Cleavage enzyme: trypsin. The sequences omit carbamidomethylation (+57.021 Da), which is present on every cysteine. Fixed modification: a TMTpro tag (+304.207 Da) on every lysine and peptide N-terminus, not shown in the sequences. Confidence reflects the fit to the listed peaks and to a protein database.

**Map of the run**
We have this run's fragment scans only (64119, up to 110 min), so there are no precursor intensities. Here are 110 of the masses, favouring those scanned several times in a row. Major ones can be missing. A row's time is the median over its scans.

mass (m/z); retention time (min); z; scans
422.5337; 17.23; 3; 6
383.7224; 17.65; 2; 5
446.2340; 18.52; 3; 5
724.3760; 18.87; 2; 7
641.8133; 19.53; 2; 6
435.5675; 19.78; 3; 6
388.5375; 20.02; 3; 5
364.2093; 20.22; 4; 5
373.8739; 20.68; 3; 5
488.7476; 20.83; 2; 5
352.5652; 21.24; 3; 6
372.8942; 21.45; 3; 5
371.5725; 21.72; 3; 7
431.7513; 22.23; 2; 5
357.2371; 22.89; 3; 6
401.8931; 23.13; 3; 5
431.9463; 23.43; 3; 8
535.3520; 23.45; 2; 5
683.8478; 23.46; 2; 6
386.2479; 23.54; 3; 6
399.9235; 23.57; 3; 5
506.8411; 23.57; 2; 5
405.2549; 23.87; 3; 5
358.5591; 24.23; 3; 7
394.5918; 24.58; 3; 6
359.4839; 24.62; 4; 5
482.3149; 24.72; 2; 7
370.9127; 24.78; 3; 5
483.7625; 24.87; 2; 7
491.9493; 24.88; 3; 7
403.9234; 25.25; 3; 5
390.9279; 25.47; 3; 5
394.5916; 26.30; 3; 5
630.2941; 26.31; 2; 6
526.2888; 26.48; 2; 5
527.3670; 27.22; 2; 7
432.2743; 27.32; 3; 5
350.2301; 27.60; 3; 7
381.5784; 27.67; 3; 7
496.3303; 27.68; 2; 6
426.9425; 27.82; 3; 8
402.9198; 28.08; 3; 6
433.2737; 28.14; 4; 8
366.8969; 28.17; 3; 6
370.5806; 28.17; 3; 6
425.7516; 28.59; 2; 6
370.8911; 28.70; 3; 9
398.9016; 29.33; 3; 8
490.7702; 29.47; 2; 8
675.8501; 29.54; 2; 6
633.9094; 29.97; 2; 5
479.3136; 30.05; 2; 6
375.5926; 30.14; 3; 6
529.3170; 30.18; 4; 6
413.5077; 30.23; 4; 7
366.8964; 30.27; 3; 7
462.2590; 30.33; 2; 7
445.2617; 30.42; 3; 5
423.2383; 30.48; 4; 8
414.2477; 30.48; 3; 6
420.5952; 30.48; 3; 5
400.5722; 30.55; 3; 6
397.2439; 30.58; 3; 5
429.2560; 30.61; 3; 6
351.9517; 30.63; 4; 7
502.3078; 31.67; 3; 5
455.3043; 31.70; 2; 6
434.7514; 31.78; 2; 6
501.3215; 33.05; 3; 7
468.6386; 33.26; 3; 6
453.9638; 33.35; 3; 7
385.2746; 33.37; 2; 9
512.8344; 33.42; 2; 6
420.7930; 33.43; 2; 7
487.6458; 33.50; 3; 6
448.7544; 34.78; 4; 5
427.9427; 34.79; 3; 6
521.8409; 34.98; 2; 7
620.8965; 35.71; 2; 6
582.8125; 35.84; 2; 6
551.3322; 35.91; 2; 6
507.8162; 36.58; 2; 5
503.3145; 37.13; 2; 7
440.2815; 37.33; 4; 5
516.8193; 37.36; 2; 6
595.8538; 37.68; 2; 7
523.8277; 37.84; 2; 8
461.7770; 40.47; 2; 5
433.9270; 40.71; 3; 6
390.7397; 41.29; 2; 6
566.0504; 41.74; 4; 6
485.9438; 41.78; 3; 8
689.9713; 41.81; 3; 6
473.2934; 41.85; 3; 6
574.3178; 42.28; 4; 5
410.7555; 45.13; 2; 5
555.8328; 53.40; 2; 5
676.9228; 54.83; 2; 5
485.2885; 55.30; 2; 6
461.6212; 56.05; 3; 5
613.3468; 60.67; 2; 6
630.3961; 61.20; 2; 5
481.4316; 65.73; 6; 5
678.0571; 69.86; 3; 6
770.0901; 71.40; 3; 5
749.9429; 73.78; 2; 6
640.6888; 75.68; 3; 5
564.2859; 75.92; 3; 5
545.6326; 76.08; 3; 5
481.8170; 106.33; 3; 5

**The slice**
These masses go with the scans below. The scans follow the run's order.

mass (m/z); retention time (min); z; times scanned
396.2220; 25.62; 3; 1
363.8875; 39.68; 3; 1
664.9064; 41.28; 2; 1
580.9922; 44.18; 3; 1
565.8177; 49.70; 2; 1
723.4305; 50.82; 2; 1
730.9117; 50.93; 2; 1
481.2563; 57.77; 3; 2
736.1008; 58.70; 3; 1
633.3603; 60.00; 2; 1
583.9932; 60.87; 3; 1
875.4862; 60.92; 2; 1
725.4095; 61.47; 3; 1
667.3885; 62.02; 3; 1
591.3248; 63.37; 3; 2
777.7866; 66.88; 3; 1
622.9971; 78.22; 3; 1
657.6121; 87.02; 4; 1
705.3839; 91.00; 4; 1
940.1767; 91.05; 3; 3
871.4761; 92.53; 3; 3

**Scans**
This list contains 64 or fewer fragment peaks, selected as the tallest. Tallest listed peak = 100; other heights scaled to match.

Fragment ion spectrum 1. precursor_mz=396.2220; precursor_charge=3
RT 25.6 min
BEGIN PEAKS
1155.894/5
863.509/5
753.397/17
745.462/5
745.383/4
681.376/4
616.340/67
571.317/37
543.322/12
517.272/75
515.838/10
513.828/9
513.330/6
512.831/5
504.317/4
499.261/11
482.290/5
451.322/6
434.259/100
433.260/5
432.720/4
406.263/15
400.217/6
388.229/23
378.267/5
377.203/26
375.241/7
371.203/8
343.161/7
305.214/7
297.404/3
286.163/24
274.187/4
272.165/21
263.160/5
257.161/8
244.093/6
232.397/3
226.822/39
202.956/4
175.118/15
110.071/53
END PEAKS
Sequence: EHVENVR [99%]
Explained peaks:
BEGIN PEAKS
1155.894/5 <?>
863.509/5 <?>
753.397/17 <y6>
745.462/5 <?>
745.383/4 <?>
681.376/4 <?>
616.340/67 <y5>
571.317/37 <b2>
543.322/12 <a2>
517.272/75 <y4>
515.838/10 <?>
513.828/9 <?>
513.330/6 <?>
512.831/5 <?>
504.317/4 <?>
499.261/11 <y4-H2O>
482.290/5 <?>
451.322/6 <?>
434.259/100 <b1>
433.260/5 <?>
432.720/4 <?>
406.263/15 <a1>
400.217/6 <b4++>
388.229/23 <y3>
378.267/5 <?>
377.203/26 <y6++>
375.241/7 <?>
371.203/8 <y3-NH3>
343.161/7 <int VEN>
305.214/7 <intact tag>
297.404/3 <?>
286.163/24 <b2++>
274.187/4 <y2>
272.165/21 <?>
263.160/5 <?>
257.161/8 <y2-NH3>
244.093/6 <int EN>
232.397/3 <?>
226.822/39 <?>
202.956/4 <?>
175.118/15 <y1>
110.071/53 <imm. H>
END PEAKS

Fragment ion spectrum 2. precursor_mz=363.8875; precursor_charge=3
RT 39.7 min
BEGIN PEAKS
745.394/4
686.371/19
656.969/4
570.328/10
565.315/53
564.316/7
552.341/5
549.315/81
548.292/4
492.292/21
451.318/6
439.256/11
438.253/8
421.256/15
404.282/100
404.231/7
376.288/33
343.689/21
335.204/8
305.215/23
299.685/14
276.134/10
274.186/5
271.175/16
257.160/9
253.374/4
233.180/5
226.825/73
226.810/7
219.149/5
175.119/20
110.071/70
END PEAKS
Sequence: VHGAFVR [99%]
Explained peaks:
BEGIN PEAKS
745.394/4 <?>
686.371/19 <y6>
656.969/4 <?>
570.328/10 <?>
565.315/53 <?>
564.316/7 <?>
552.341/5 <?>
549.315/81 <y5>
548.292/4 <?>
492.292/21 <y4>
451.318/6 <?>
439.256/11 <?>
438.253/8 <?>
421.256/15 <y3>
404.282/100 <b1>
404.231/7 <y3-NH3>
376.288/33 <a1>
343.689/21 <y6++>
335.204/8 <b4++>
305.215/23 <intact tag>
299.685/14 <b3++>
276.134/10 <int GAF>
274.186/5 <y2>
271.175/16 <b2++>
257.160/9 <y2-NH3>
253.374/4 <?>
233.180/5 <?>
226.825/73 <?>
226.810/7 <?>
219.149/5 <?>
175.119/20 <y1>
110.071/70 <imm. H>
END PEAKS

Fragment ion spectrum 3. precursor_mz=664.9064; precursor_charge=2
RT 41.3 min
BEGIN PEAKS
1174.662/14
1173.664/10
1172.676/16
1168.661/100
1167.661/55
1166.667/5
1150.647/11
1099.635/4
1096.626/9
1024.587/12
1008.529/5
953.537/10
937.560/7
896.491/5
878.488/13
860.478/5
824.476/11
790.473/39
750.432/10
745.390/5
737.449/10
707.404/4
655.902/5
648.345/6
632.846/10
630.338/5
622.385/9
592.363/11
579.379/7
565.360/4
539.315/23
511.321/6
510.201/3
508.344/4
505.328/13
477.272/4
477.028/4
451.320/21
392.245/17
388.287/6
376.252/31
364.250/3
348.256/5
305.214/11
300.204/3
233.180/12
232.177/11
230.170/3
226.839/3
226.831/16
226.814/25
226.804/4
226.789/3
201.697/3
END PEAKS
Sequence: SLSASQK [98%]
Explained peaks:
BEGIN PEAKS
1174.662/14 <?>
1173.664/10 <?>
1172.676/16 <?>
1168.661/100 <?>
1167.661/55 <?>
1166.667/5 <?>
1150.647/11 <?>
1099.635/4 <?>
1096.626/9 <?>
1024.587/12 <?>
1008.529/5 <?>
953.537/10 <?>
937.560/7 <y6>
896.491/5 <?>
878.488/13 <b6>
860.478/5 <b6-H2O>
824.476/11 <y5>
790.473/39 <?>
750.432/10 <b5>
745.390/5 <?>
737.449/10 <y4>
707.404/4 <?>
655.902/5 <prec-H2O++>
648.345/6 <?>
632.846/10 <?>
630.338/5 <?>
622.385/9 <?>
592.363/11 <b3>
579.379/7 <y2>
565.360/4 <?>
539.315/23 <?>
511.321/6 <?>
510.201/3 <?>
508.344/4 <?>
505.328/13 <b2>
477.272/4 <?>
477.028/4 <?>
451.320/21 <y1>
392.245/17 <b1>
388.287/6 <?>
376.252/31 <?>
364.250/3 <a1>
348.256/5 <?>
305.214/11 <intact tag>
300.204/3 <?>
233.180/12 <?>
232.177/11 <?>
230.170/3 <?>
226.839/3 <?>
226.831/16 <?>
226.814/25 <?>
226.804/4 <?>
226.789/3 <?>
201.697/3 <?>
END PEAKS

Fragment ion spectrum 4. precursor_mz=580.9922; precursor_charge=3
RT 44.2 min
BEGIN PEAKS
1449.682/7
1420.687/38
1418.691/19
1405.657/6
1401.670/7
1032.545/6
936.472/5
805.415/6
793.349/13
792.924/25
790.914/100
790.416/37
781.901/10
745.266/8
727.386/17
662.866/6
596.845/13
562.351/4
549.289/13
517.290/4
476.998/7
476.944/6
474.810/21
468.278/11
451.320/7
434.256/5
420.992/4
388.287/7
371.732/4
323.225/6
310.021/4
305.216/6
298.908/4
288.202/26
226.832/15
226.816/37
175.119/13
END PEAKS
Sequence: EDEDVKEIR [99%]
Explained peaks:
BEGIN PEAKS
1449.682/7 <?>
1420.687/38 <?>
1418.691/19 <?>
1405.657/6 <?>
1401.670/7 <?>
1032.545/6 <?>
936.472/5 <?>
805.415/6 <?>
793.349/13 <b4>
792.924/25 <?>
790.914/100 <?>
790.416/37 <?>
781.901/10 <?>
745.266/8 <?>
727.386/17 <b7++>
662.866/6 <b6++>
596.845/13 <y7++>
562.351/4 <?>
549.289/13 <b2>
517.290/4 <?>
476.998/7 <?>
476.944/6 <?>
474.810/21 <y5++>
468.278/11 <?>
451.320/7 <?>
434.256/5 <b1>
420.992/4 <?>
388.287/7 <?>
371.732/4 <?>
323.225/6 <?>
310.021/4 <?>
305.216/6 <intact tag>
298.908/4 <?>
288.202/26 <y2>
226.832/15 <?>
226.816/37 <?>
175.119/13 <y1>
END PEAKS

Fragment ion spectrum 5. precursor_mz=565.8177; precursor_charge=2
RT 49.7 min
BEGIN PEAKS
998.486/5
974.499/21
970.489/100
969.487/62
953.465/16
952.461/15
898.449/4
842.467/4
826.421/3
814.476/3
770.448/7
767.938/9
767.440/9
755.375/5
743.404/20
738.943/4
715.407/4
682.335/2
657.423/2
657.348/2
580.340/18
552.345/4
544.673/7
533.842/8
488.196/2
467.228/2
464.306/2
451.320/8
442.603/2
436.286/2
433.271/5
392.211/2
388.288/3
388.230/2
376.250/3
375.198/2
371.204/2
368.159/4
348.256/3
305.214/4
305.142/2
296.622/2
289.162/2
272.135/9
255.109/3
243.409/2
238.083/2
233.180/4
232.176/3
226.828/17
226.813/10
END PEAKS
Sequence: AGFYVNR [99%]
Explained peaks:
BEGIN PEAKS
998.486/5 <?>
974.499/21 <?>
970.489/100 <?>
969.487/62 <?>
953.465/16 <?>
952.461/15 <?>
898.449/4 <?>
842.467/4 <b5>
826.421/3 <?>
814.476/3 <a5>
770.448/7 <?>
767.938/9 <?>
767.440/9 <?>
755.375/5 <y6>
743.404/20 <b4>
738.943/4 <?>
715.407/4 <a4>
682.335/2 <?>
657.423/2 <?>
657.348/2 <?>
580.340/18 <b3>
552.345/4 <a3>
544.673/7 <?>
533.842/8 <?>
488.196/2 <?>
467.228/2 <?>
464.306/2 <?>
451.320/8 <?>
442.603/2 <?>
436.286/2 <?>
433.271/5 <b2>
392.211/2 <?>
388.288/3 <?>
388.230/2 <y3>
376.250/3 <b1>
375.198/2 <?>
371.204/2 <y3-NH3>
368.159/4 <?>
348.256/3 <a1>
305.214/4 <intact tag>
305.142/2 <?>
296.622/2 <?>
289.162/2 <y2>
272.135/9 <y2-NH3>
255.109/3 <?>
243.409/2 <?>
238.083/2 <?>
233.180/4 <?>
232.176/3 <?>
226.828/17 <?>
226.813/10 <?>
END PEAKS

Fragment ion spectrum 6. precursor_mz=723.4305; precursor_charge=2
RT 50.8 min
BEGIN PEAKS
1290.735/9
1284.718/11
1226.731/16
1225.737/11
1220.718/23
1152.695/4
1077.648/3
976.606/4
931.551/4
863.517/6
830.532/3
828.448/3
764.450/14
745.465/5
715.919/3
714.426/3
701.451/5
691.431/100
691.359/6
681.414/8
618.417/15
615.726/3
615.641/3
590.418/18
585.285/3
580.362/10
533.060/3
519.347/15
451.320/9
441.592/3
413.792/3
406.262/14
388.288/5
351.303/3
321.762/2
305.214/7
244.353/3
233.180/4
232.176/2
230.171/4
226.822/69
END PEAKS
Sequence: TLVM(ox)TEK [99%]
Explained peaks:
BEGIN PEAKS
1290.735/9 <?>
1284.718/11 <?>
1226.731/16 <?>
1225.737/11 <?>
1220.718/23 <?>
1152.695/4 <?>
1077.648/3 <?>
976.606/4 <y6-CH4SO>
931.551/4 <?>
863.517/6 <y5-CH4SO>
830.532/3 <?>
828.448/3 <y4>
764.450/14 <y4-CH4SO>
745.465/5 <?>
715.919/3 <?>
714.426/3 <prec-H2O++>
701.451/5 <b4-CH4SO>
691.431/100 <prec-CH4SO++>
691.359/6 <?>
681.414/8 <y3>
618.417/15 <b3>
615.726/3 <?>
615.641/3 <?>
590.418/18 <a3>
585.285/3 <?>
580.362/10 <y2>
533.060/3 <?>
519.347/15 <b2>
451.320/9 <y1>
441.592/3 <?>
413.792/3 <?>
406.262/14 <b1>
388.288/5 <?>
351.303/3 <?>
321.762/2 <?>
305.214/7 <intact tag>
244.353/3 <?>
233.180/4 <?>
232.176/2 <?>
230.171/4 <?>
226.822/69 <?>
END PEAKS

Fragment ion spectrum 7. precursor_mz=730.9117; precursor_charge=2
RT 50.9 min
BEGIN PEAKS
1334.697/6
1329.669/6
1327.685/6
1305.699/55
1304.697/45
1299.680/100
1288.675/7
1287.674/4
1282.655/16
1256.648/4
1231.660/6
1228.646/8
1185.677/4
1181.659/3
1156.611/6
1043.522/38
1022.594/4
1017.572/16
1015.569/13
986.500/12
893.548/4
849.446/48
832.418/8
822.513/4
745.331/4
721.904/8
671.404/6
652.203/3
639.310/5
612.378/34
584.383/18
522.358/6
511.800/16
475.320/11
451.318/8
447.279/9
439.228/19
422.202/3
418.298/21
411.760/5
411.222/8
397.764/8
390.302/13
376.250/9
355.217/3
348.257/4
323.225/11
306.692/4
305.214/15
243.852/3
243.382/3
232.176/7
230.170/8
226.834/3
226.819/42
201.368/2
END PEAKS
Sequence: LGHPLAEYTR [99%]
Explained peaks:
BEGIN PEAKS
1334.697/6 <?>
1329.669/6 <?>
1327.685/6 <?>
1305.699/55 <?>
1304.697/45 <?>
1299.680/100 <?>
1288.675/7 <?>
1287.674/4 <?>
1282.655/16 <?>
1256.648/4 <?>
1231.660/6 <?>
1228.646/8 <?>
1185.677/4 <?>
1181.659/3 <?>
1156.611/6 <?>
1043.522/38 <y9>
1022.594/4 <b7>
1017.572/16 <?>
1015.569/13 <?>
986.500/12 <y8>
893.548/4 <b6>
849.446/48 <y7>
832.418/8 <y7-NH3>
822.513/4 <b5>
745.331/4 <?>
721.904/8 <prec-H2O++>
671.404/6 <?>
652.203/3 <?>
639.310/5 <y5>
612.378/34 <b3>
584.383/18 <a3>
522.358/6 <?>
511.800/16 <b7++>
475.320/11 <b2>
451.318/8 <?>
447.279/9 <b6++>
439.228/19 <y3>
422.202/3 <y3-NH3>
418.298/21 <b1>
411.760/5 <b5++>
411.222/8 <int PLAE>
397.764/8 <?>
390.302/13 <a1>
376.250/9 <?>
355.217/3 <?>
348.257/4 <?>
323.225/11 <?>
306.692/4 <?>
305.214/15 <intact tag>
243.852/3 <?>
243.382/3 <?>
232.176/7 <?>
230.170/8 <?>
226.834/3 <?>
226.819/42 <?>
201.368/2 <?>
END PEAKS

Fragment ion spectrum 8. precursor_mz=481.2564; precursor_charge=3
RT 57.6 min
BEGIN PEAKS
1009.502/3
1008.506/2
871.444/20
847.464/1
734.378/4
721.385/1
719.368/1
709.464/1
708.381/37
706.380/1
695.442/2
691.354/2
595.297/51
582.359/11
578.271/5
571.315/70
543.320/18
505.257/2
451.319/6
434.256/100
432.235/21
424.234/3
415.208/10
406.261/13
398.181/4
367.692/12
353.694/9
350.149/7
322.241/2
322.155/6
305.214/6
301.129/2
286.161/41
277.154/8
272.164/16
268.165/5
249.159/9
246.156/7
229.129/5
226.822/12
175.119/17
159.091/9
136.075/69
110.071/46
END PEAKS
Sequence: EHYLYWAR [99%]
Explained peaks:
BEGIN PEAKS
1009.502/3 <?>
1008.506/2 <y7>
871.444/20 <y6>
847.464/1 <b4>
734.378/4 <b3>
721.385/1 <?>
719.368/1 <?>
709.464/1 <?>
708.381/37 <y5>
706.380/1 <a3>
695.442/2 <?>
691.354/2 <y5-NH3>
595.297/51 <y4>
582.359/11 <?>
578.271/5 <y4-NH3>
571.315/70 <b2>
543.320/18 <a2>
505.257/2 <?>
451.319/6 <?>
434.256/100 <b1>
432.235/21 <y3>
424.234/3 <b4++>
415.208/10 <y3-NH3>
406.261/13 <a1>
398.181/4 <?>
367.692/12 <b3++>
353.694/9 <?>
350.149/7 <int YW>
322.241/2 <?>
322.155/6 <int YW-CO>
305.214/6 <intact tag>
301.129/2 <int HY>
286.161/41 <b2++>
277.154/8 <b2-H2O++>
272.164/16 <?>
268.165/5 <?>
249.159/9 <?>
246.156/7 <y2>
229.129/5 <y2-NH3>
226.822/12 <?>
175.119/17 <y1>
159.091/9 <imm. W>
136.075/69 <imm. Y>
110.071/46 <imm. H>
END PEAKS

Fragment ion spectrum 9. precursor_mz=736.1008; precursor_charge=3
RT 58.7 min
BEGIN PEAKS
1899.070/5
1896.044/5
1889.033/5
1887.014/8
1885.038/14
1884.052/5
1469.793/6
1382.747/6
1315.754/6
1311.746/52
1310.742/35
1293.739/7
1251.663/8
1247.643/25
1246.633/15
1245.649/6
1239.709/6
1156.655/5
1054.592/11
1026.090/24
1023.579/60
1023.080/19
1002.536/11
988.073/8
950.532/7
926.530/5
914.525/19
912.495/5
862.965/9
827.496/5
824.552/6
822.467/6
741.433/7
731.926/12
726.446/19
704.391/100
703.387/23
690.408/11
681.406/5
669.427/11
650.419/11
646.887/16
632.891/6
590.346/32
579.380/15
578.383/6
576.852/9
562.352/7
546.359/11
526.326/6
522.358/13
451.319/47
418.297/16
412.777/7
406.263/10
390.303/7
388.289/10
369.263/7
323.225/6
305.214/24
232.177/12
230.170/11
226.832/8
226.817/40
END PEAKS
Sequence: KSPEELSTFQK [99%]
Explained peaks:
BEGIN PEAKS
1899.070/5 <?>
1896.044/5 <?>
1889.033/5 <?>
1887.014/8 <?>
1885.038/14 <?>
1884.052/5 <?>
1469.793/6 <y10>
1382.747/6 <y9>
1315.754/6 <?>
1311.746/52 <?>
1310.742/35 <?>
1293.739/7 <?>
1251.663/8 <?>
1247.643/25 <?>
1246.633/15 <?>
1245.649/6 <?>
1239.709/6 <?>
1156.655/5 <y7>
1054.592/11 <?>
1026.090/24 <?>
1023.579/60 <?>
1023.080/19 <?>
1002.536/11 <?>
988.073/8 <?>
950.532/7 <?>
926.530/5 <?>
914.525/19 <y5>
912.495/5 <?>
862.965/9 <?>
827.496/5 <y4>
824.552/6 <b2>
822.467/6 <?>
741.433/7 <?>
731.926/12 <b8-H2O++>
726.446/19 <y3>
704.391/100 <?>
703.387/23 <?>
690.408/11 <b7++>
681.406/5 <b7-H2O++>
669.427/11 <?>
650.419/11 <?>
646.887/16 <b6++>
632.891/6 <?>
590.346/32 <b5++>
579.380/15 <y2>
578.383/6 <?>
576.852/9 <?>
562.352/7 <y2-NH3>
546.359/11 <?>
526.326/6 <?>
522.358/13 <?>
451.319/47 <y1>
418.297/16 <?>
412.777/7 <b2++>
406.263/10 <?>
390.303/7 <?>
388.289/10 <?>
369.263/7 <b1++>
323.225/6 <?>
305.214/24 <intact tag>
232.177/12 <?>
230.170/11 <?>
226.832/8 <?>
226.817/40 <?>
END PEAKS

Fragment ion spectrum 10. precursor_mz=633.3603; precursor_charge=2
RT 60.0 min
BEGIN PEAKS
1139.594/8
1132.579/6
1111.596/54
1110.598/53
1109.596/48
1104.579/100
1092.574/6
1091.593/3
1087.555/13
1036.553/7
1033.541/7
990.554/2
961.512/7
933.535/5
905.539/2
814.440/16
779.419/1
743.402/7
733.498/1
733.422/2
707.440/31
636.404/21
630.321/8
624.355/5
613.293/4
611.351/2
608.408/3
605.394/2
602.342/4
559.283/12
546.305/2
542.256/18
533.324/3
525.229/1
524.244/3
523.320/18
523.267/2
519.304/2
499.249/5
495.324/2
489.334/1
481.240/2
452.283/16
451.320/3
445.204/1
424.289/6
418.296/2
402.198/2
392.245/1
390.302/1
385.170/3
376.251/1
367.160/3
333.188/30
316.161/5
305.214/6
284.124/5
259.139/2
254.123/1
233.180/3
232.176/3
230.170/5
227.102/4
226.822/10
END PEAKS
Sequence: FALAPEGTR [99%]
Explained peaks:
BEGIN PEAKS
1139.594/8 <?>
1132.579/6 <?>
1111.596/54 <?>
1110.598/53 <?>
1109.596/48 <?>
1104.579/100 <?>
1092.574/6 <?>
1091.593/3 <?>
1087.555/13 <?>
1036.553/7 <?>
1033.541/7 <?>
990.554/2 <b7>
961.512/7 <?>
933.535/5 <b6>
905.539/2 <a6>
814.440/16 <y8>
779.419/1 <?>
743.402/7 <y7>
733.498/1 <?>
733.422/2 <?>
707.440/31 <b4>
636.404/21 <b3>
630.321/8 <y6>
624.355/5 <prec-H2O++>
613.293/4 <y6-NH3>
611.351/2 <?>
608.408/3 <a3>
605.394/2 <?>
602.342/4 <?>
559.283/12 <y5>
546.305/2 <?>
542.256/18 <y5-NH3>
533.324/3 <?>
525.229/1 <?>
524.244/3 <?>
523.320/18 <b2>
523.267/2 <?>
519.304/2 <?>
499.249/5 <?>
495.324/2 <a2>
489.334/1 <?>
481.240/2 <?>
452.283/16 <b1>
451.320/3 <?>
445.204/1 <y4-NH3>
424.289/6 <a1>
418.296/2 <?>
402.198/2 <?>
392.245/1 <?>
390.302/1 <?>
385.170/3 <int PEGT>
376.251/1 <?>
367.160/3 <?>
333.188/30 <y3>
316.161/5 <y3-NH3>
305.214/6 <intact tag>
284.124/5 <int PEG>
259.139/2 <y2-NH3>
254.123/1 <?>
233.180/3 <?>
232.176/3 <?>
230.170/5 <?>
227.102/4 <?>
226.822/10 <?>
END PEAKS

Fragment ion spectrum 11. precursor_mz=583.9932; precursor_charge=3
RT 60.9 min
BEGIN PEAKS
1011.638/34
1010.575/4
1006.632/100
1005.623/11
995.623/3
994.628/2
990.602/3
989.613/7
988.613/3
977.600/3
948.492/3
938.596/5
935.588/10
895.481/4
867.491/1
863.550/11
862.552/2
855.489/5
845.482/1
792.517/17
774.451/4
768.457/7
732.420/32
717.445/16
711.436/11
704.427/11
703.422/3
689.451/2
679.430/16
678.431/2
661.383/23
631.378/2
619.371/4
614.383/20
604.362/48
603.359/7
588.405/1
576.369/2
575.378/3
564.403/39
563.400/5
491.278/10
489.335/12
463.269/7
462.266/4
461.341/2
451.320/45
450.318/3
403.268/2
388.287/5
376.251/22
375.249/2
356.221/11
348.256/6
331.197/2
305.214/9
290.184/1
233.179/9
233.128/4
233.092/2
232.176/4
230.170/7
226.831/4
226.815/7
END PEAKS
Sequence: ADLGAYSGPYK [99%]
Explained peaks:
BEGIN PEAKS
1011.638/34 <?>
1010.575/4 <?>
1006.632/100 <?>
1005.623/11 <?>
995.623/3 <?>
994.628/2 <?>
990.602/3 <?>
989.613/7 <?>
988.613/3 <?>
977.600/3 <?>
948.492/3 <?>
938.596/5 <?>
935.588/10 <?>
895.481/4 <b6>
867.491/1 <a6>
863.550/11 <?>
862.552/2 <?>
855.489/5 <y5>
845.482/1 <?>
792.517/17 <?>
774.451/4 <?>
768.457/7 <y4>
732.420/32 <b5>
717.445/16 <?>
711.436/11 <y3>
704.427/11 <a5>
703.422/3 <?>
689.451/2 <?>
679.430/16 <?>
678.431/2 <?>
661.383/23 <b4>
631.378/2 <?>
619.371/4 <?>
614.383/20 <y2>
604.362/48 <b3>
603.359/7 <?>
588.405/1 <?>
576.369/2 <a3>
575.378/3 <?>
564.403/39 <?>
563.400/5 <?>
491.278/10 <b2>
489.335/12 <?>
463.269/7 <?>
462.266/4 <?>
461.341/2 <?>
451.320/45 <y1>
450.318/3 <?>
403.268/2 <?>
388.287/5 <?>
376.251/22 <b1>
375.249/2 <?>
356.221/11 <y3++>
348.256/6 <a1>
331.197/2 <?>
305.214/9 <intact tag>
290.184/1 <?>
233.179/9 <?>
233.128/4 <?>
233.092/2 <?>
232.176/4 <?>
230.170/7 <?>
226.831/4 <?>
226.815/7 <?>
END PEAKS

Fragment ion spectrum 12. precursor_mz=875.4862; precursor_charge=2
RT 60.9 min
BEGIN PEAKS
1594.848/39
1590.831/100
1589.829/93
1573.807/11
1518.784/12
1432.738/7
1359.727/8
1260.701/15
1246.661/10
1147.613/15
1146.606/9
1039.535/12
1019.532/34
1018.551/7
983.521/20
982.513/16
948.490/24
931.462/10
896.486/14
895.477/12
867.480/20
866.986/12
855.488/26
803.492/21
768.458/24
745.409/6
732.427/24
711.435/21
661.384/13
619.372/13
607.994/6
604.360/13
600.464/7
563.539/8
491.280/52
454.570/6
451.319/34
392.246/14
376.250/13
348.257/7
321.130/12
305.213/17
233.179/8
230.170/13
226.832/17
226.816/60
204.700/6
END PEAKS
The same neutral mass as scan 11, in a different charge state and at about the same time. Shared peaks include that scan's b3, b4, b5, b6, y1, y3, y4 and y5.
Sequence: ADLGAYSGPYK [99%]
Explained peaks:
BEGIN PEAKS
1594.848/39 <?>
1590.831/100 <?>
1589.829/93 <?>
1573.807/11 <?>
1518.784/12 <?>
1432.738/7 <?>
1359.727/8 <?>
1260.701/15 <?>
1246.661/10 <?>
1147.613/15 <?>
1146.606/9 <y8>
1039.535/12 <b8>
1019.532/34 <?>
1018.551/7 <y6>
983.521/20 <?>
982.513/16 <b7>
948.490/24 <?>
931.462/10 <?>
896.486/14 <?>
895.477/12 <b6>
867.480/20 <?>
866.986/12 <?>
855.488/26 <y5>
803.492/21 <?>
768.458/24 <y4>
745.409/6 <?>
732.427/24 <b5>
711.435/21 <y3>
661.384/13 <b4>
619.372/13 <?>
607.994/6 <?>
604.360/13 <b3>
600.464/7 <?>
563.539/8 <?>
491.280/52 <b2>
454.570/6 <?>
451.319/34 <y1>
392.246/14 <?>
376.250/13 <b1>
348.257/7 <a1>
321.130/12 <?>
305.213/17 <intact tag>
233.179/8 <?>
230.170/13 <?>
226.832/17 <?>
226.816/60 <?>
204.700/6 <?>
END PEAKS

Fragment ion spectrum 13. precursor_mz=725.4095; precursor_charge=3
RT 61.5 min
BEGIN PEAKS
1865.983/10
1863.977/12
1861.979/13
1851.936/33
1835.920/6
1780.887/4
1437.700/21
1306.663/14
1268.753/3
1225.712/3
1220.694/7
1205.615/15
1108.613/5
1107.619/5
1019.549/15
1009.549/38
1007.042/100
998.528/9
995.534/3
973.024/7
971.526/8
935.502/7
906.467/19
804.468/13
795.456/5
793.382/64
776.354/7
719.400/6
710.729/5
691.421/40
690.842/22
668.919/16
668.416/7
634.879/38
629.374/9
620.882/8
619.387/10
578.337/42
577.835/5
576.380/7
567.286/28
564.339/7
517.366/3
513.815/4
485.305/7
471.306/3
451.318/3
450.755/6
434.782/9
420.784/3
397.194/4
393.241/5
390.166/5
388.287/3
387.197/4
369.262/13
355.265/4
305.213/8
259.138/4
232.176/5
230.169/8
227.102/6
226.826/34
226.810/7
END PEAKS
Sequence: KMTGEILPEYQTR [99%]
Explained peaks:
BEGIN PEAKS
1865.983/10 <?>
1863.977/12 <?>
1861.979/13 <?>
1851.936/33 <?>
1835.920/6 <?>
1780.887/4 <?>
1437.700/21 <y12>
1306.663/14 <y11>
1268.753/3 <b6>
1225.712/3 <?>
1220.694/7 <?>
1205.615/15 <y10>
1108.613/5 <?>
1107.619/5 <?>
1019.549/15 <y8>
1009.549/38 <?>
1007.042/100 <?>
998.528/9 <?>
995.534/3 <?>
973.024/7 <?>
971.526/8 <?>
935.502/7 <?>
906.467/19 <y7>
804.468/13 <b9++>
795.456/5 <b9-H2O++>
793.382/64 <y6>
776.354/7 <y6-NH3>
719.400/6 <prec-H2O+++>
710.729/5 <?>
691.421/40 <b7++>
690.842/22 <?>
668.919/16 <?>
668.416/7 <?>
634.879/38 <b6++>
629.374/9 <?>
620.882/8 <?>
619.387/10 <?>
578.337/42 <b5++>
577.835/5 <?>
576.380/7 <?>
567.286/28 <y4>
564.339/7 <?>
517.366/3 <?>
513.815/4 <b4++>
485.305/7 <b3++>
471.306/3 <?>
451.318/3 <?>
450.755/6 <?>
434.782/9 <b2++>
420.784/3 <?>
397.194/4 <y6++>
393.241/5 <?>
390.166/5 <int PEY>
388.287/3 <?>
387.197/4 <y3-NH3>
369.262/13 <b1++>
355.265/4 <?>
305.213/8 <intact tag>
259.138/4 <y2-NH3>
232.176/5 <?>
230.169/8 <?>
227.102/6 <int PE>
226.826/34 <?>
226.810/7 <?>
END PEAKS

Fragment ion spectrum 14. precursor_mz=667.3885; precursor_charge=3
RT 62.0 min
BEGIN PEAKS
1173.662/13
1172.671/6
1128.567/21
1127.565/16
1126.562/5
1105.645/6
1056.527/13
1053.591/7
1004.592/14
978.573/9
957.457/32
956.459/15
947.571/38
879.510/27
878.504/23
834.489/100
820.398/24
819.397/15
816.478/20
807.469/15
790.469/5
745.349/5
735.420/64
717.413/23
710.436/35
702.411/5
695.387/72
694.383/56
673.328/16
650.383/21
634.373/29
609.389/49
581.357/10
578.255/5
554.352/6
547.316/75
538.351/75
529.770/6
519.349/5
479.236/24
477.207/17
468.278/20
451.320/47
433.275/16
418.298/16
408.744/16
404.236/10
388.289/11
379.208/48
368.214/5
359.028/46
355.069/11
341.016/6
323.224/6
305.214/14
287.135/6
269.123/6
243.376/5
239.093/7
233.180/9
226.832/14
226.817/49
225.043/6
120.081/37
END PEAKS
Sequence: ITDTVIGTGQTASK [99%]
Explained peaks:
BEGIN PEAKS
1173.662/13 <?>
1172.671/6 <?>
1128.567/21 <?>
1127.565/16 <?>
1126.562/5 <?>
1105.645/6 <b8>
1056.527/13 <?>
1053.591/7 <y8>
1004.592/14 <b7>
978.573/9 <?>
957.457/32 <?>
956.459/15 <?>
947.571/38 <b6>
879.510/27 <?>
878.504/23 <?>
834.489/100 <b5>
820.398/24 <?>
819.397/15 <?>
816.478/20 <b5-H2O>
807.469/15 <?>
790.469/5 <?>
745.349/5 <?>
735.420/64 <b4>
717.413/23 <b4-H2O>
710.436/35 <y4>
702.411/5 <?>
695.387/72 <?>
694.383/56 <?>
673.328/16 <?>
650.383/21 <?>
634.373/29 <b3>
609.389/49 <y3>
581.357/10 <?>
578.255/5 <?>
554.352/6 <?>
547.316/75 <?>
538.351/75 <y2>
529.770/6 <?>
519.349/5 <b2>
479.236/24 <?>
477.207/17 <?>
468.278/20 <?>
451.320/47 <y1>
433.275/16 <?>
418.298/16 <b1>
408.744/16 <?>
404.236/10 <?>
388.289/11 <?>
379.208/48 <?>
368.214/5 <?>
359.028/46 <?>
355.069/11 <?>
341.016/6 <?>
323.224/6 <?>
305.214/14 <intact tag>
287.135/6 <int TGQ>
269.123/6 <int TGQ-H2O>
243.376/5 <?>
239.093/7 <?>
233.180/9 <?>
226.832/14 <?>
226.817/49 <?>
225.043/6 <?>
120.081/37 <?>
END PEAKS

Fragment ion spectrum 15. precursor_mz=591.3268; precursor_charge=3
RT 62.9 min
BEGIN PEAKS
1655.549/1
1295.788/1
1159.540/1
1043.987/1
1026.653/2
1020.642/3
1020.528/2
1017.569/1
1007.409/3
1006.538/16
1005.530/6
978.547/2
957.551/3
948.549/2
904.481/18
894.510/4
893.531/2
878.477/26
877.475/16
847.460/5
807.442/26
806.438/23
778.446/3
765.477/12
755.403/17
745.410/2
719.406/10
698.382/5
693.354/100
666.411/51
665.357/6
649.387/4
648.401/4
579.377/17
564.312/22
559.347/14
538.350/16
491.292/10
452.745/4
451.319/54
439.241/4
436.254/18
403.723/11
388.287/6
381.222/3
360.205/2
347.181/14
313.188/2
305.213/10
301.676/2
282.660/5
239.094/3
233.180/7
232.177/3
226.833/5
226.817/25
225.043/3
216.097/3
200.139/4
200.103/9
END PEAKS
Sequence: WVEQGIGCSK [99%]
Explained peaks:
BEGIN PEAKS
1655.549/1 <?>
1295.788/1 <?>
1159.540/1 <?>
1043.987/1 <?>
1026.653/2 <?>
1020.642/3 <?>
1020.528/2 <?>
1017.569/1 <b6>
1007.409/3 <?>
1006.538/16 <?>
1005.530/6 <?>
978.547/2 <?>
957.551/3 <?>
948.549/2 <?>
904.481/18 <b5>
894.510/4 <?>
893.531/2 <?>
878.477/26 <?>
877.475/16 <?>
847.460/5 <b4>
807.442/26 <?>
806.438/23 <?>
778.446/3 <?>
765.477/12 <?>
755.403/17 <y4>
745.410/2 <?>
719.406/10 <b3>
698.382/5 <y3>
693.354/100 <?>
666.411/51 <?>
665.357/6 <?>
649.387/4 <?>
648.401/4 <?>
579.377/17 <?>
564.312/22 <?>
559.347/14 <?>
538.350/16 <y2>
491.292/10 <b1>
452.745/4 <?>
451.319/54 <y1>
439.241/4 <?>
436.254/18 <?>
403.723/11 <?>
388.287/6 <?>
381.222/3 <?>
360.205/2 <?>
347.181/14 <?>
313.188/2 <?>
305.213/10 <intact tag>
301.676/2 <?>
282.660/5 <?>
239.094/3 <?>
233.180/7 <?>
232.177/3 <?>
226.833/5 <?>
226.817/25 <?>
225.043/3 <?>
216.097/3 <?>
200.139/4 <?>
200.103/9 <?>
END PEAKS

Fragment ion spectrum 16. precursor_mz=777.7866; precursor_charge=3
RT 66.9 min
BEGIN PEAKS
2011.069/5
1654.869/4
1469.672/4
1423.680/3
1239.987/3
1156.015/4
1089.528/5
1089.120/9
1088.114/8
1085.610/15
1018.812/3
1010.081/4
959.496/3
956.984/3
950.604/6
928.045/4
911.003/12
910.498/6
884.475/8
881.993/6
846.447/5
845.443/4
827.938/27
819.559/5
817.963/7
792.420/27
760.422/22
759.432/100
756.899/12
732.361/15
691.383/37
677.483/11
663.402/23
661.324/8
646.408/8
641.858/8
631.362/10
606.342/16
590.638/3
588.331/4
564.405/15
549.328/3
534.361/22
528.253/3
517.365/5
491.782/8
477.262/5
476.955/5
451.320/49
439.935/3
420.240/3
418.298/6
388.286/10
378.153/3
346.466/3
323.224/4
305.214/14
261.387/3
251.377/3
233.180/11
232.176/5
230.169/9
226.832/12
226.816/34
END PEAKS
Sequence: GDKASQADMAALIK [99%]
Explained peaks:
BEGIN PEAKS
2011.069/5 <?>
1654.869/4 <b11>
1469.672/4 <?>
1423.680/3 <?>
1239.987/3 <?>
1156.015/4 <?>
1089.528/5 <?>
1089.120/9 <?>
1088.114/8 <?>
1085.610/15 <?>
1018.812/3 <?>
1010.081/4 <?>
959.496/3 <?>
956.984/3 <?>
950.604/6 <y6>
928.045/4 <y12++>
911.003/12 <?>
910.498/6 <?>
884.475/8 <b12++>
881.993/6 <?>
846.447/5 <?>
845.443/4 <?>
827.938/27 <b11++>
819.559/5 <y5>
817.963/7 <?>
792.420/27 <b10++>
760.422/22 <?>
759.432/100 <?>
756.899/12 <b9++>
732.361/15 <?>
691.383/37 <b8++>
677.483/11 <y3>
663.402/23 <?>
661.324/8 <?>
646.408/8 <?>
641.858/8 <?>
631.362/10 <?>
606.342/16 <?>
590.638/3 <?>
588.331/4 <?>
564.405/15 <y2>
549.328/3 <?>
534.361/22 <?>
528.253/3 <?>
517.365/5 <?>
491.782/8 <?>
477.262/5 <b2>
476.955/5 <?>
451.320/49 <y1>
439.935/3 <?>
420.240/3 <?>
418.298/6 <?>
388.286/10 <?>
378.153/3 <?>
346.466/3 <?>
323.224/4 <?>
305.214/14 <intact tag>
261.387/3 <?>
251.377/3 <?>
233.180/11 <?>
232.176/5 <?>
230.169/9 <?>
226.832/12 <?>
226.816/34 <?>
END PEAKS

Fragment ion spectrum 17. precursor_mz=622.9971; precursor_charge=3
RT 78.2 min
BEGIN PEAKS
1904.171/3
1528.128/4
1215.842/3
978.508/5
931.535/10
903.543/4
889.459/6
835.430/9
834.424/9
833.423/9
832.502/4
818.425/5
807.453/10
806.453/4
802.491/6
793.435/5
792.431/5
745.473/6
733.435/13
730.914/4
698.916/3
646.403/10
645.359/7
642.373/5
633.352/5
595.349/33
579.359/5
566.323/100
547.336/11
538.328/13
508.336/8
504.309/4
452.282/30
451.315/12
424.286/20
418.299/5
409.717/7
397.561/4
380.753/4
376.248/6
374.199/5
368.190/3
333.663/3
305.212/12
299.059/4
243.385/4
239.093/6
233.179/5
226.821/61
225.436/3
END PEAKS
Sequence: AQENAAWFTALANR [90%]
Explained peaks:
BEGIN PEAKS
1904.171/3 <?>
1528.128/4 <?>
1215.842/3 <?>
978.508/5 <y8>
931.535/10 <?>
903.543/4 <?>
889.459/6 <b6>
835.430/9 <?>
834.424/9 <?>
833.423/9 <?>
832.502/4 <?>
818.425/5 <b5>
807.453/10 <?>
806.453/4 <?>
802.491/6 <?>
793.435/5 <?>
792.431/5 <y7>
745.473/6 <?>
733.435/13 <?>
730.914/4 <?>
698.916/3 <?>
646.403/10 <?>
645.359/7 <y6>
642.373/5 <?>
633.352/5 <b3>
595.349/33 <?>
579.359/5 <?>
566.323/100 <?>
547.336/11 <?>
538.328/13 <?>
508.336/8 <?>
504.309/4 <b2>
452.282/30 <?>
451.315/12 <?>
424.286/20 <?>
418.299/5 <?>
409.717/7 <?>
397.561/4 <?>
380.753/4 <?>
376.248/6 <b1>
374.199/5 <?>
368.190/3 <?>
333.663/3 <?>
305.212/12 <intact tag>
299.059/4 <?>
243.385/4 <?>
239.093/6 <?>
233.179/5 <?>
226.821/61 <?>
225.436/3 <?>
END PEAKS

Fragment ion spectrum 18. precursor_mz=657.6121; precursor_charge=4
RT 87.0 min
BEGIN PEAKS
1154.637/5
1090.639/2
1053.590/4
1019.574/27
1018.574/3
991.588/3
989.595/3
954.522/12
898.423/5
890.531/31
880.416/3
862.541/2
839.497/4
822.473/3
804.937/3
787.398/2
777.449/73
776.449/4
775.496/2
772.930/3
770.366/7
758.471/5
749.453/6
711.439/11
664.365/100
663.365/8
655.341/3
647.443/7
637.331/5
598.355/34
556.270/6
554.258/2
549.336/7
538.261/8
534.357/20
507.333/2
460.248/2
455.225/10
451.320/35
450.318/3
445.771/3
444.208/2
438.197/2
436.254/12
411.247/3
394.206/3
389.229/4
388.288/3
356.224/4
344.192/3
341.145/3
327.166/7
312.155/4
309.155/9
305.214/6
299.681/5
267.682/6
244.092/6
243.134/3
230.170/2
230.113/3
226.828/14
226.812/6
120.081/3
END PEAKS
Sequence: MLDILEPTQQTVDQLM(ox)K [99%]
Explained peaks:
BEGIN PEAKS
1154.637/5 <y7>
1090.639/2 <y7-CH4SO>
1053.590/4 <y6>
1019.574/27 <b6>
1018.574/3 <?>
991.588/3 <?>
989.595/3 <y6-CH4SO>
954.522/12 <y5>
898.423/5 <?>
890.531/31 <b5>
880.416/3 <?>
862.541/2 <a5>
839.497/4 <y4>
822.473/3 <y4-NH3>
804.937/3 <y11++>
787.398/2 <?>
777.449/73 <b4>
776.449/4 <?>
775.496/2 <y4-CH4SO>
772.930/3 <y11-CH4SO++>
770.366/7 <?>
758.471/5 <?>
749.453/6 <a4>
711.439/11 <y3>
664.365/100 <b3>
663.365/8 <?>
655.341/3 <int PTQQTV>
647.443/7 <y3-CH4SO>
637.331/5 <?>
598.355/34 <y2>
556.270/6 <int PTQQT>
554.258/2 <?>
549.336/7 <b2>
538.261/8 <?>
534.357/20 <y2-CH4SO>
507.333/2 <?>
460.248/2 <?>
455.225/10 <int PTQQ>
451.320/35 <y1>
450.318/3 <?>
445.771/3 <?>
444.208/2 <int QTVD>
438.197/2 <?>
436.254/12 <b1>
411.247/3 <?>
394.206/3 <?>
389.229/4 <?>
388.288/3 <?>
356.224/4 <y3++>
344.192/3 <?>
341.145/3 <?>
327.166/7 <int PTQ>
312.155/4 <?>
309.155/9 <int PTQ-H2O>
305.214/6 <intact tag>
299.681/5 <y2++>
267.682/6 <y2-CH4SO++>
244.092/6 <int DQ>
243.134/3 <int LE>
230.170/2 <?>
230.113/3 <int TQ>
226.828/14 <?>
226.812/6 <?>
120.081/3 <?>
END PEAKS

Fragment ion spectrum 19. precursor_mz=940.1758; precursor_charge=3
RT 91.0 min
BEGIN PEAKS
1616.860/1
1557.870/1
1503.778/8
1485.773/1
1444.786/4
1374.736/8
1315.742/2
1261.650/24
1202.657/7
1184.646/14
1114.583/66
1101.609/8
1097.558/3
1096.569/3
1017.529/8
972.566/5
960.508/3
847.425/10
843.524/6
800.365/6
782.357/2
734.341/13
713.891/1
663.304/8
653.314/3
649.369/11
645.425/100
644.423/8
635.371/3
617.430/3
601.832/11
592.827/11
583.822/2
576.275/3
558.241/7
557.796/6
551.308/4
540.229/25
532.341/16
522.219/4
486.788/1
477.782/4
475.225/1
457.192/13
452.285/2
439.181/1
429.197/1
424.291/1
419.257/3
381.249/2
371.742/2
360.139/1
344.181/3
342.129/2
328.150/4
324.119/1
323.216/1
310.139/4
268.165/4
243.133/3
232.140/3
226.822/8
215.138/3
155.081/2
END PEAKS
Sequence: NIIPTEETIEIFPGLLASTNEGR [99%]
Explained peaks:
BEGIN PEAKS
1616.860/1 <y15>
1557.870/1 <b11>
1503.778/8 <y14>
1485.773/1 <y14-H2O>
1444.786/4 <b10>
1374.736/8 <y13>
1315.742/2 <b9>
1261.650/24 <y12>
1202.657/7 <b8>
1184.646/14 <b8-H2O>
1114.583/66 <y11>
1101.609/8 <b7>
1097.558/3 <y11-NH3>
1096.569/3 <y11-H2O>
1017.529/8 <y10>
972.566/5 <b6>
960.508/3 <y9>
847.425/10 <y8>
843.524/6 <b5>
800.365/6 <?>
782.357/2 <?>
734.341/13 <y7>
713.891/1 <?>
663.304/8 <y6>
653.314/3 <?>
649.369/11 <?>
645.425/100 <b3>
644.423/8 <?>
635.371/3 <?>
617.430/3 <a3>
601.832/11 <?>
592.827/11 <?>
583.822/2 <?>
576.275/3 <y5>
558.241/7 <int PTEET>
557.796/6 <y11++>
551.308/4 <?>
540.229/25 <?>
532.341/16 <b2>
522.219/4 <?>
486.788/1 <?>
477.782/4 <?>
475.225/1 <y4>
457.192/13 <int PTEE>
452.285/2 <int PGLLA>
439.181/1 <?>
429.197/1 <?>
424.291/1 <?>
419.257/3 <b1>
381.249/2 <int PGLL>
371.742/2 <?>
360.139/1 <int TEE>
344.181/3 <int ETI>
342.129/2 <int TEE-H2O>
328.150/4 <int PTE>
324.119/1 <?>
323.216/1 <?>
310.139/4 <int PTE-H2O>
268.165/4 <int PGL>
243.133/3 <int IE>
232.140/3 <y2>
226.822/8 <?>
215.138/3 <int TI>
155.081/2 <int PG>
END PEAKS

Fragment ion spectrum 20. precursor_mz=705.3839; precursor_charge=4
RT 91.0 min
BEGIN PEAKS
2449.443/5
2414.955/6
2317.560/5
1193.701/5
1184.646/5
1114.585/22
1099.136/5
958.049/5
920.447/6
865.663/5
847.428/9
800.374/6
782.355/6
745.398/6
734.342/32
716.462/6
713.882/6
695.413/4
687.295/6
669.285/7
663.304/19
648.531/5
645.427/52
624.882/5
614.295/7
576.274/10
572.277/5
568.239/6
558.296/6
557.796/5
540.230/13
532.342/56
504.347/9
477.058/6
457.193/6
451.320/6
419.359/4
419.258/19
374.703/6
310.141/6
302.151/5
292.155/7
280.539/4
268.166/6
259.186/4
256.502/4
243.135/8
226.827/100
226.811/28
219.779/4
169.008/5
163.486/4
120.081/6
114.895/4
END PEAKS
The same neutral mass as scan 19, at another charge and at about the same time. The peaks in common include scan 19's b2, b3, y5, y6, y7, y8, y11 and y11++.
Sequence: NIIPTEETIEIFPGLLASTNEGR [90%]
Explained peaks:
BEGIN PEAKS
2449.443/5 <?>
2414.955/6 <?>
2317.560/5 <?>
1193.701/5 <?>
1184.646/5 <b8-H2O>
1114.585/22 <y11>
1099.136/5 <?>
958.049/5 <?>
920.447/6 <?>
865.663/5 <?>
847.428/9 <y8>
800.374/6 <?>
782.355/6 <?>
745.398/6 <?>
734.342/32 <y7>
716.462/6 <?>
713.882/6 <?>
695.413/4 <?>
687.295/6 <?>
669.285/7 <?>
663.304/19 <y6>
648.531/5 <?>
645.427/52 <b3>
624.882/5 <?>
614.295/7 <?>
576.274/10 <y5>
572.277/5 <?>
568.239/6 <?>
558.296/6 <y11++ iso1>
557.796/5 <y11++>
540.230/13 <?>
532.342/56 <b2>
504.347/9 <a2>
477.058/6 <?>
457.193/6 <int PTEE>
451.320/6 <?>
419.359/4 <?>
419.258/19 <b1>
374.703/6 <?>
310.141/6 <?>
302.151/5 <int FPG>
292.155/7 <?>
280.539/4 <?>
268.166/6 <int PGL>
259.186/4 <?>
256.502/4 <?>
243.135/8 <int IE>
226.827/100 <?>
226.811/28 <?>
219.779/4 <?>
169.008/5 <?>
163.486/4 <?>
120.081/6 <imm. F>
114.895/4 <?>
END PEAKS

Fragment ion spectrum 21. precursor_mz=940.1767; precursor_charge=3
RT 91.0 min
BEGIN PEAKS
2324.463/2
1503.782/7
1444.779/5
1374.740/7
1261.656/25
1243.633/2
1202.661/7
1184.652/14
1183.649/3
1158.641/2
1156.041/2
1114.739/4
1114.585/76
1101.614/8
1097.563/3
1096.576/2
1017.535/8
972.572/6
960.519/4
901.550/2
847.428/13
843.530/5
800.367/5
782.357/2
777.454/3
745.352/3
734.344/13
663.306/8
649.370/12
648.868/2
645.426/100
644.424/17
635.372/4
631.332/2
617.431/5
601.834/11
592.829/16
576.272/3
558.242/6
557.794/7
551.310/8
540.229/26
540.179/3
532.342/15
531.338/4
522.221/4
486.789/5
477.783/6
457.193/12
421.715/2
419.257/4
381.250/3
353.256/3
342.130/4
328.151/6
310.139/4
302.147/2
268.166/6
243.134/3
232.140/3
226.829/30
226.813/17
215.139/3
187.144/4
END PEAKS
Same neutral mass as scan 20, at another charge and at about the same time. Shared peaks include that scan's b2, b3, y5, y6, y7, y8, y11 and y11++.
Sequence: NIIPTEETIEIFPGLLASTNEGR [99%]
Explained peaks:
BEGIN PEAKS
2324.463/2 <?>
1503.782/7 <y14>
1444.779/5 <b10>
1374.740/7 <y13>
1261.656/25 <y12>
1243.633/2 <?>
1202.661/7 <b8>
1184.652/14 <b8-H2O>
1183.649/3 <?>
1158.641/2 <?>
1156.041/2 <?>
1114.739/4 <?>
1114.585/76 <y11>
1101.614/8 <b7>
1097.563/3 <y11-NH3>
1096.576/2 <y11-H2O>
1017.535/8 <y10>
972.572/6 <b6>
960.519/4 <y9>
901.550/2 <?>
847.428/13 <y8>
843.530/5 <b5>
800.367/5 <?>
782.357/2 <?>
777.454/3 <?>
745.352/3 <?>
734.344/13 <y7>
663.306/8 <y6>
649.370/12 <?>
648.868/2 <?>
645.426/100 <b3>
644.424/17 <?>
635.372/4 <?>
631.332/2 <y12++>
617.431/5 <a3>
601.834/11 <?>
592.829/16 <?>
576.272/3 <y5>
558.242/6 <int PTEET>
557.794/7 <y11++>
551.310/8 <?>
540.229/26 <?>
540.179/3 <?>
532.342/15 <b2>
531.338/4 <?>
522.221/4 <?>
486.789/5 <?>
477.783/6 <?>
457.193/12 <int PTEE>
421.715/2 <?>
419.257/4 <b1>
381.250/3 <int PGLL>
353.256/3 <?>
342.130/4 <?>
328.151/6 <int PTE>
310.139/4 <int PTE-H2O>
302.147/2 <?>
268.166/6 <int PGL>
243.134/3 <int IE>
232.140/3 <y2>
226.829/30 <?>
226.813/17 <?>
215.139/3 <int TI>
187.144/4 <int TI-CO>
END PEAKS

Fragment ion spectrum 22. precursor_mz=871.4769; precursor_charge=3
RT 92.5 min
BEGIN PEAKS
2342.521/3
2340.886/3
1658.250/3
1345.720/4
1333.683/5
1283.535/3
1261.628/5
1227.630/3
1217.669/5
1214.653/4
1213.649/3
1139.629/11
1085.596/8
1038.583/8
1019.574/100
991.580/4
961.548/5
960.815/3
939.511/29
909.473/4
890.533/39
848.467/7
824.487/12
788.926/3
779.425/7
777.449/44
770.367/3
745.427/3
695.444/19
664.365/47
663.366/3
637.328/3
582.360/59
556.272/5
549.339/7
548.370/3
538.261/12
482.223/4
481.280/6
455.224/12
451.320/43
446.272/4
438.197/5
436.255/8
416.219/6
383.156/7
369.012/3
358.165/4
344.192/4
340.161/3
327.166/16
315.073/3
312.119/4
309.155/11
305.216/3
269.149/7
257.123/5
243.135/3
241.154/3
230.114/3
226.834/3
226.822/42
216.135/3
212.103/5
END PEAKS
Compared with scan 18, this peptide measures about 15.01 Da lighter. Recurring here: that scan's b1, b2, b3, b4, b5, b6 and y1. Moved by the same mass: that scan's y4 to 824.487, y5 to 939.511, y6 to 1038.583, y7 to 1139.629.
Sequence: MLDILEPTQQTVDQ(deam)LMK [99%]
Explained peaks:
BEGIN PEAKS
2342.521/3 <?>
2340.886/3 <?>
1658.250/3 <?>
1345.720/4 <?>
1333.683/5 <?>
1283.535/3 <?>
1261.628/5 <?>
1227.630/3 <?>
1217.669/5 <b8>
1214.653/4 <?>
1213.649/3 <?>
1139.629/11 <y7>
1085.596/8 <?>
1038.583/8 <y6>
1019.574/100 <b6>
991.580/4 <a6>
961.548/5 <?>
960.815/3 <?>
939.511/29 <y5>
909.473/4 <?>
890.533/39 <b5>
848.467/7 <?>
824.487/12 <y4>
788.926/3 <?>
779.425/7 <?>
777.449/44 <b4>
770.367/3 <?>
745.427/3 <?>
695.444/19 <y3>
664.365/47 <b3>
663.366/3 <?>
637.328/3 <?>
582.360/59 <y2>
556.272/5 <int PTQQT>
549.339/7 <b2>
548.370/3 <?>
538.261/12 <?>
482.223/4 <?>
481.280/6 <?>
455.224/12 <int PTQQ>
451.320/43 <y1>
446.272/4 <?>
438.197/5 <?>
436.255/8 <b1>
416.219/6 <?>
383.156/7 <?>
369.012/3 <?>
358.165/4 <?>
344.192/4 <?>
340.161/3 <?>
327.166/16 <int PTQ>
315.073/3 <?>
312.119/4 <?>
309.155/11 <int PTQ-H2O>
305.216/3 <intact tag>
269.149/7 <?>
257.123/5 <int QQ>
243.135/3 <int LE>
241.154/3 <?>
230.114/3 <int TQ>
226.834/3 <?>
226.822/42 <?>
216.135/3 <?>
212.103/5 <int TQ-H2O>
END PEAKS

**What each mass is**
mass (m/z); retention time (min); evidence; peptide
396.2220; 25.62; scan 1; EHVENVR
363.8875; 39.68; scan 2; VHGAFVR
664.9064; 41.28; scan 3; SLSASQK
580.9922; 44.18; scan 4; EDEDVKEIR
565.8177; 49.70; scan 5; AGFYVNR
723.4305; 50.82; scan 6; TLVM(ox)TEK
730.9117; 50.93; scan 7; LGHPLAEYTR
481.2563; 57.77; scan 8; EHYLYWAR
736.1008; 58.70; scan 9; KSPEELSTFQK
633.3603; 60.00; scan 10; FALAPEGTR
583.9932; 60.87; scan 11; ADLGAYSGPYK
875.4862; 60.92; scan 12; ADLGAYSGPYK
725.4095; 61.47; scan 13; KMTGEILPEYQTR
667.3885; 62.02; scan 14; ITDTVIGTGQTASK
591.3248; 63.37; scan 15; WVEQGIGCSK
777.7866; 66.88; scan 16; GDKASQADMAALIK
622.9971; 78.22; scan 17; AQENAAWFTALANR
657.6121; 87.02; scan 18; MLDILEPTQQTVDQLM(ox)K
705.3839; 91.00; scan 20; NIIPTEETIEIFPGLLASTNEGR
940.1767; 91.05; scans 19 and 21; NIIPTEETIEIFPGLLASTNEGR
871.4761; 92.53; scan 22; MLDILEPTQQTVDQ(deam)LMK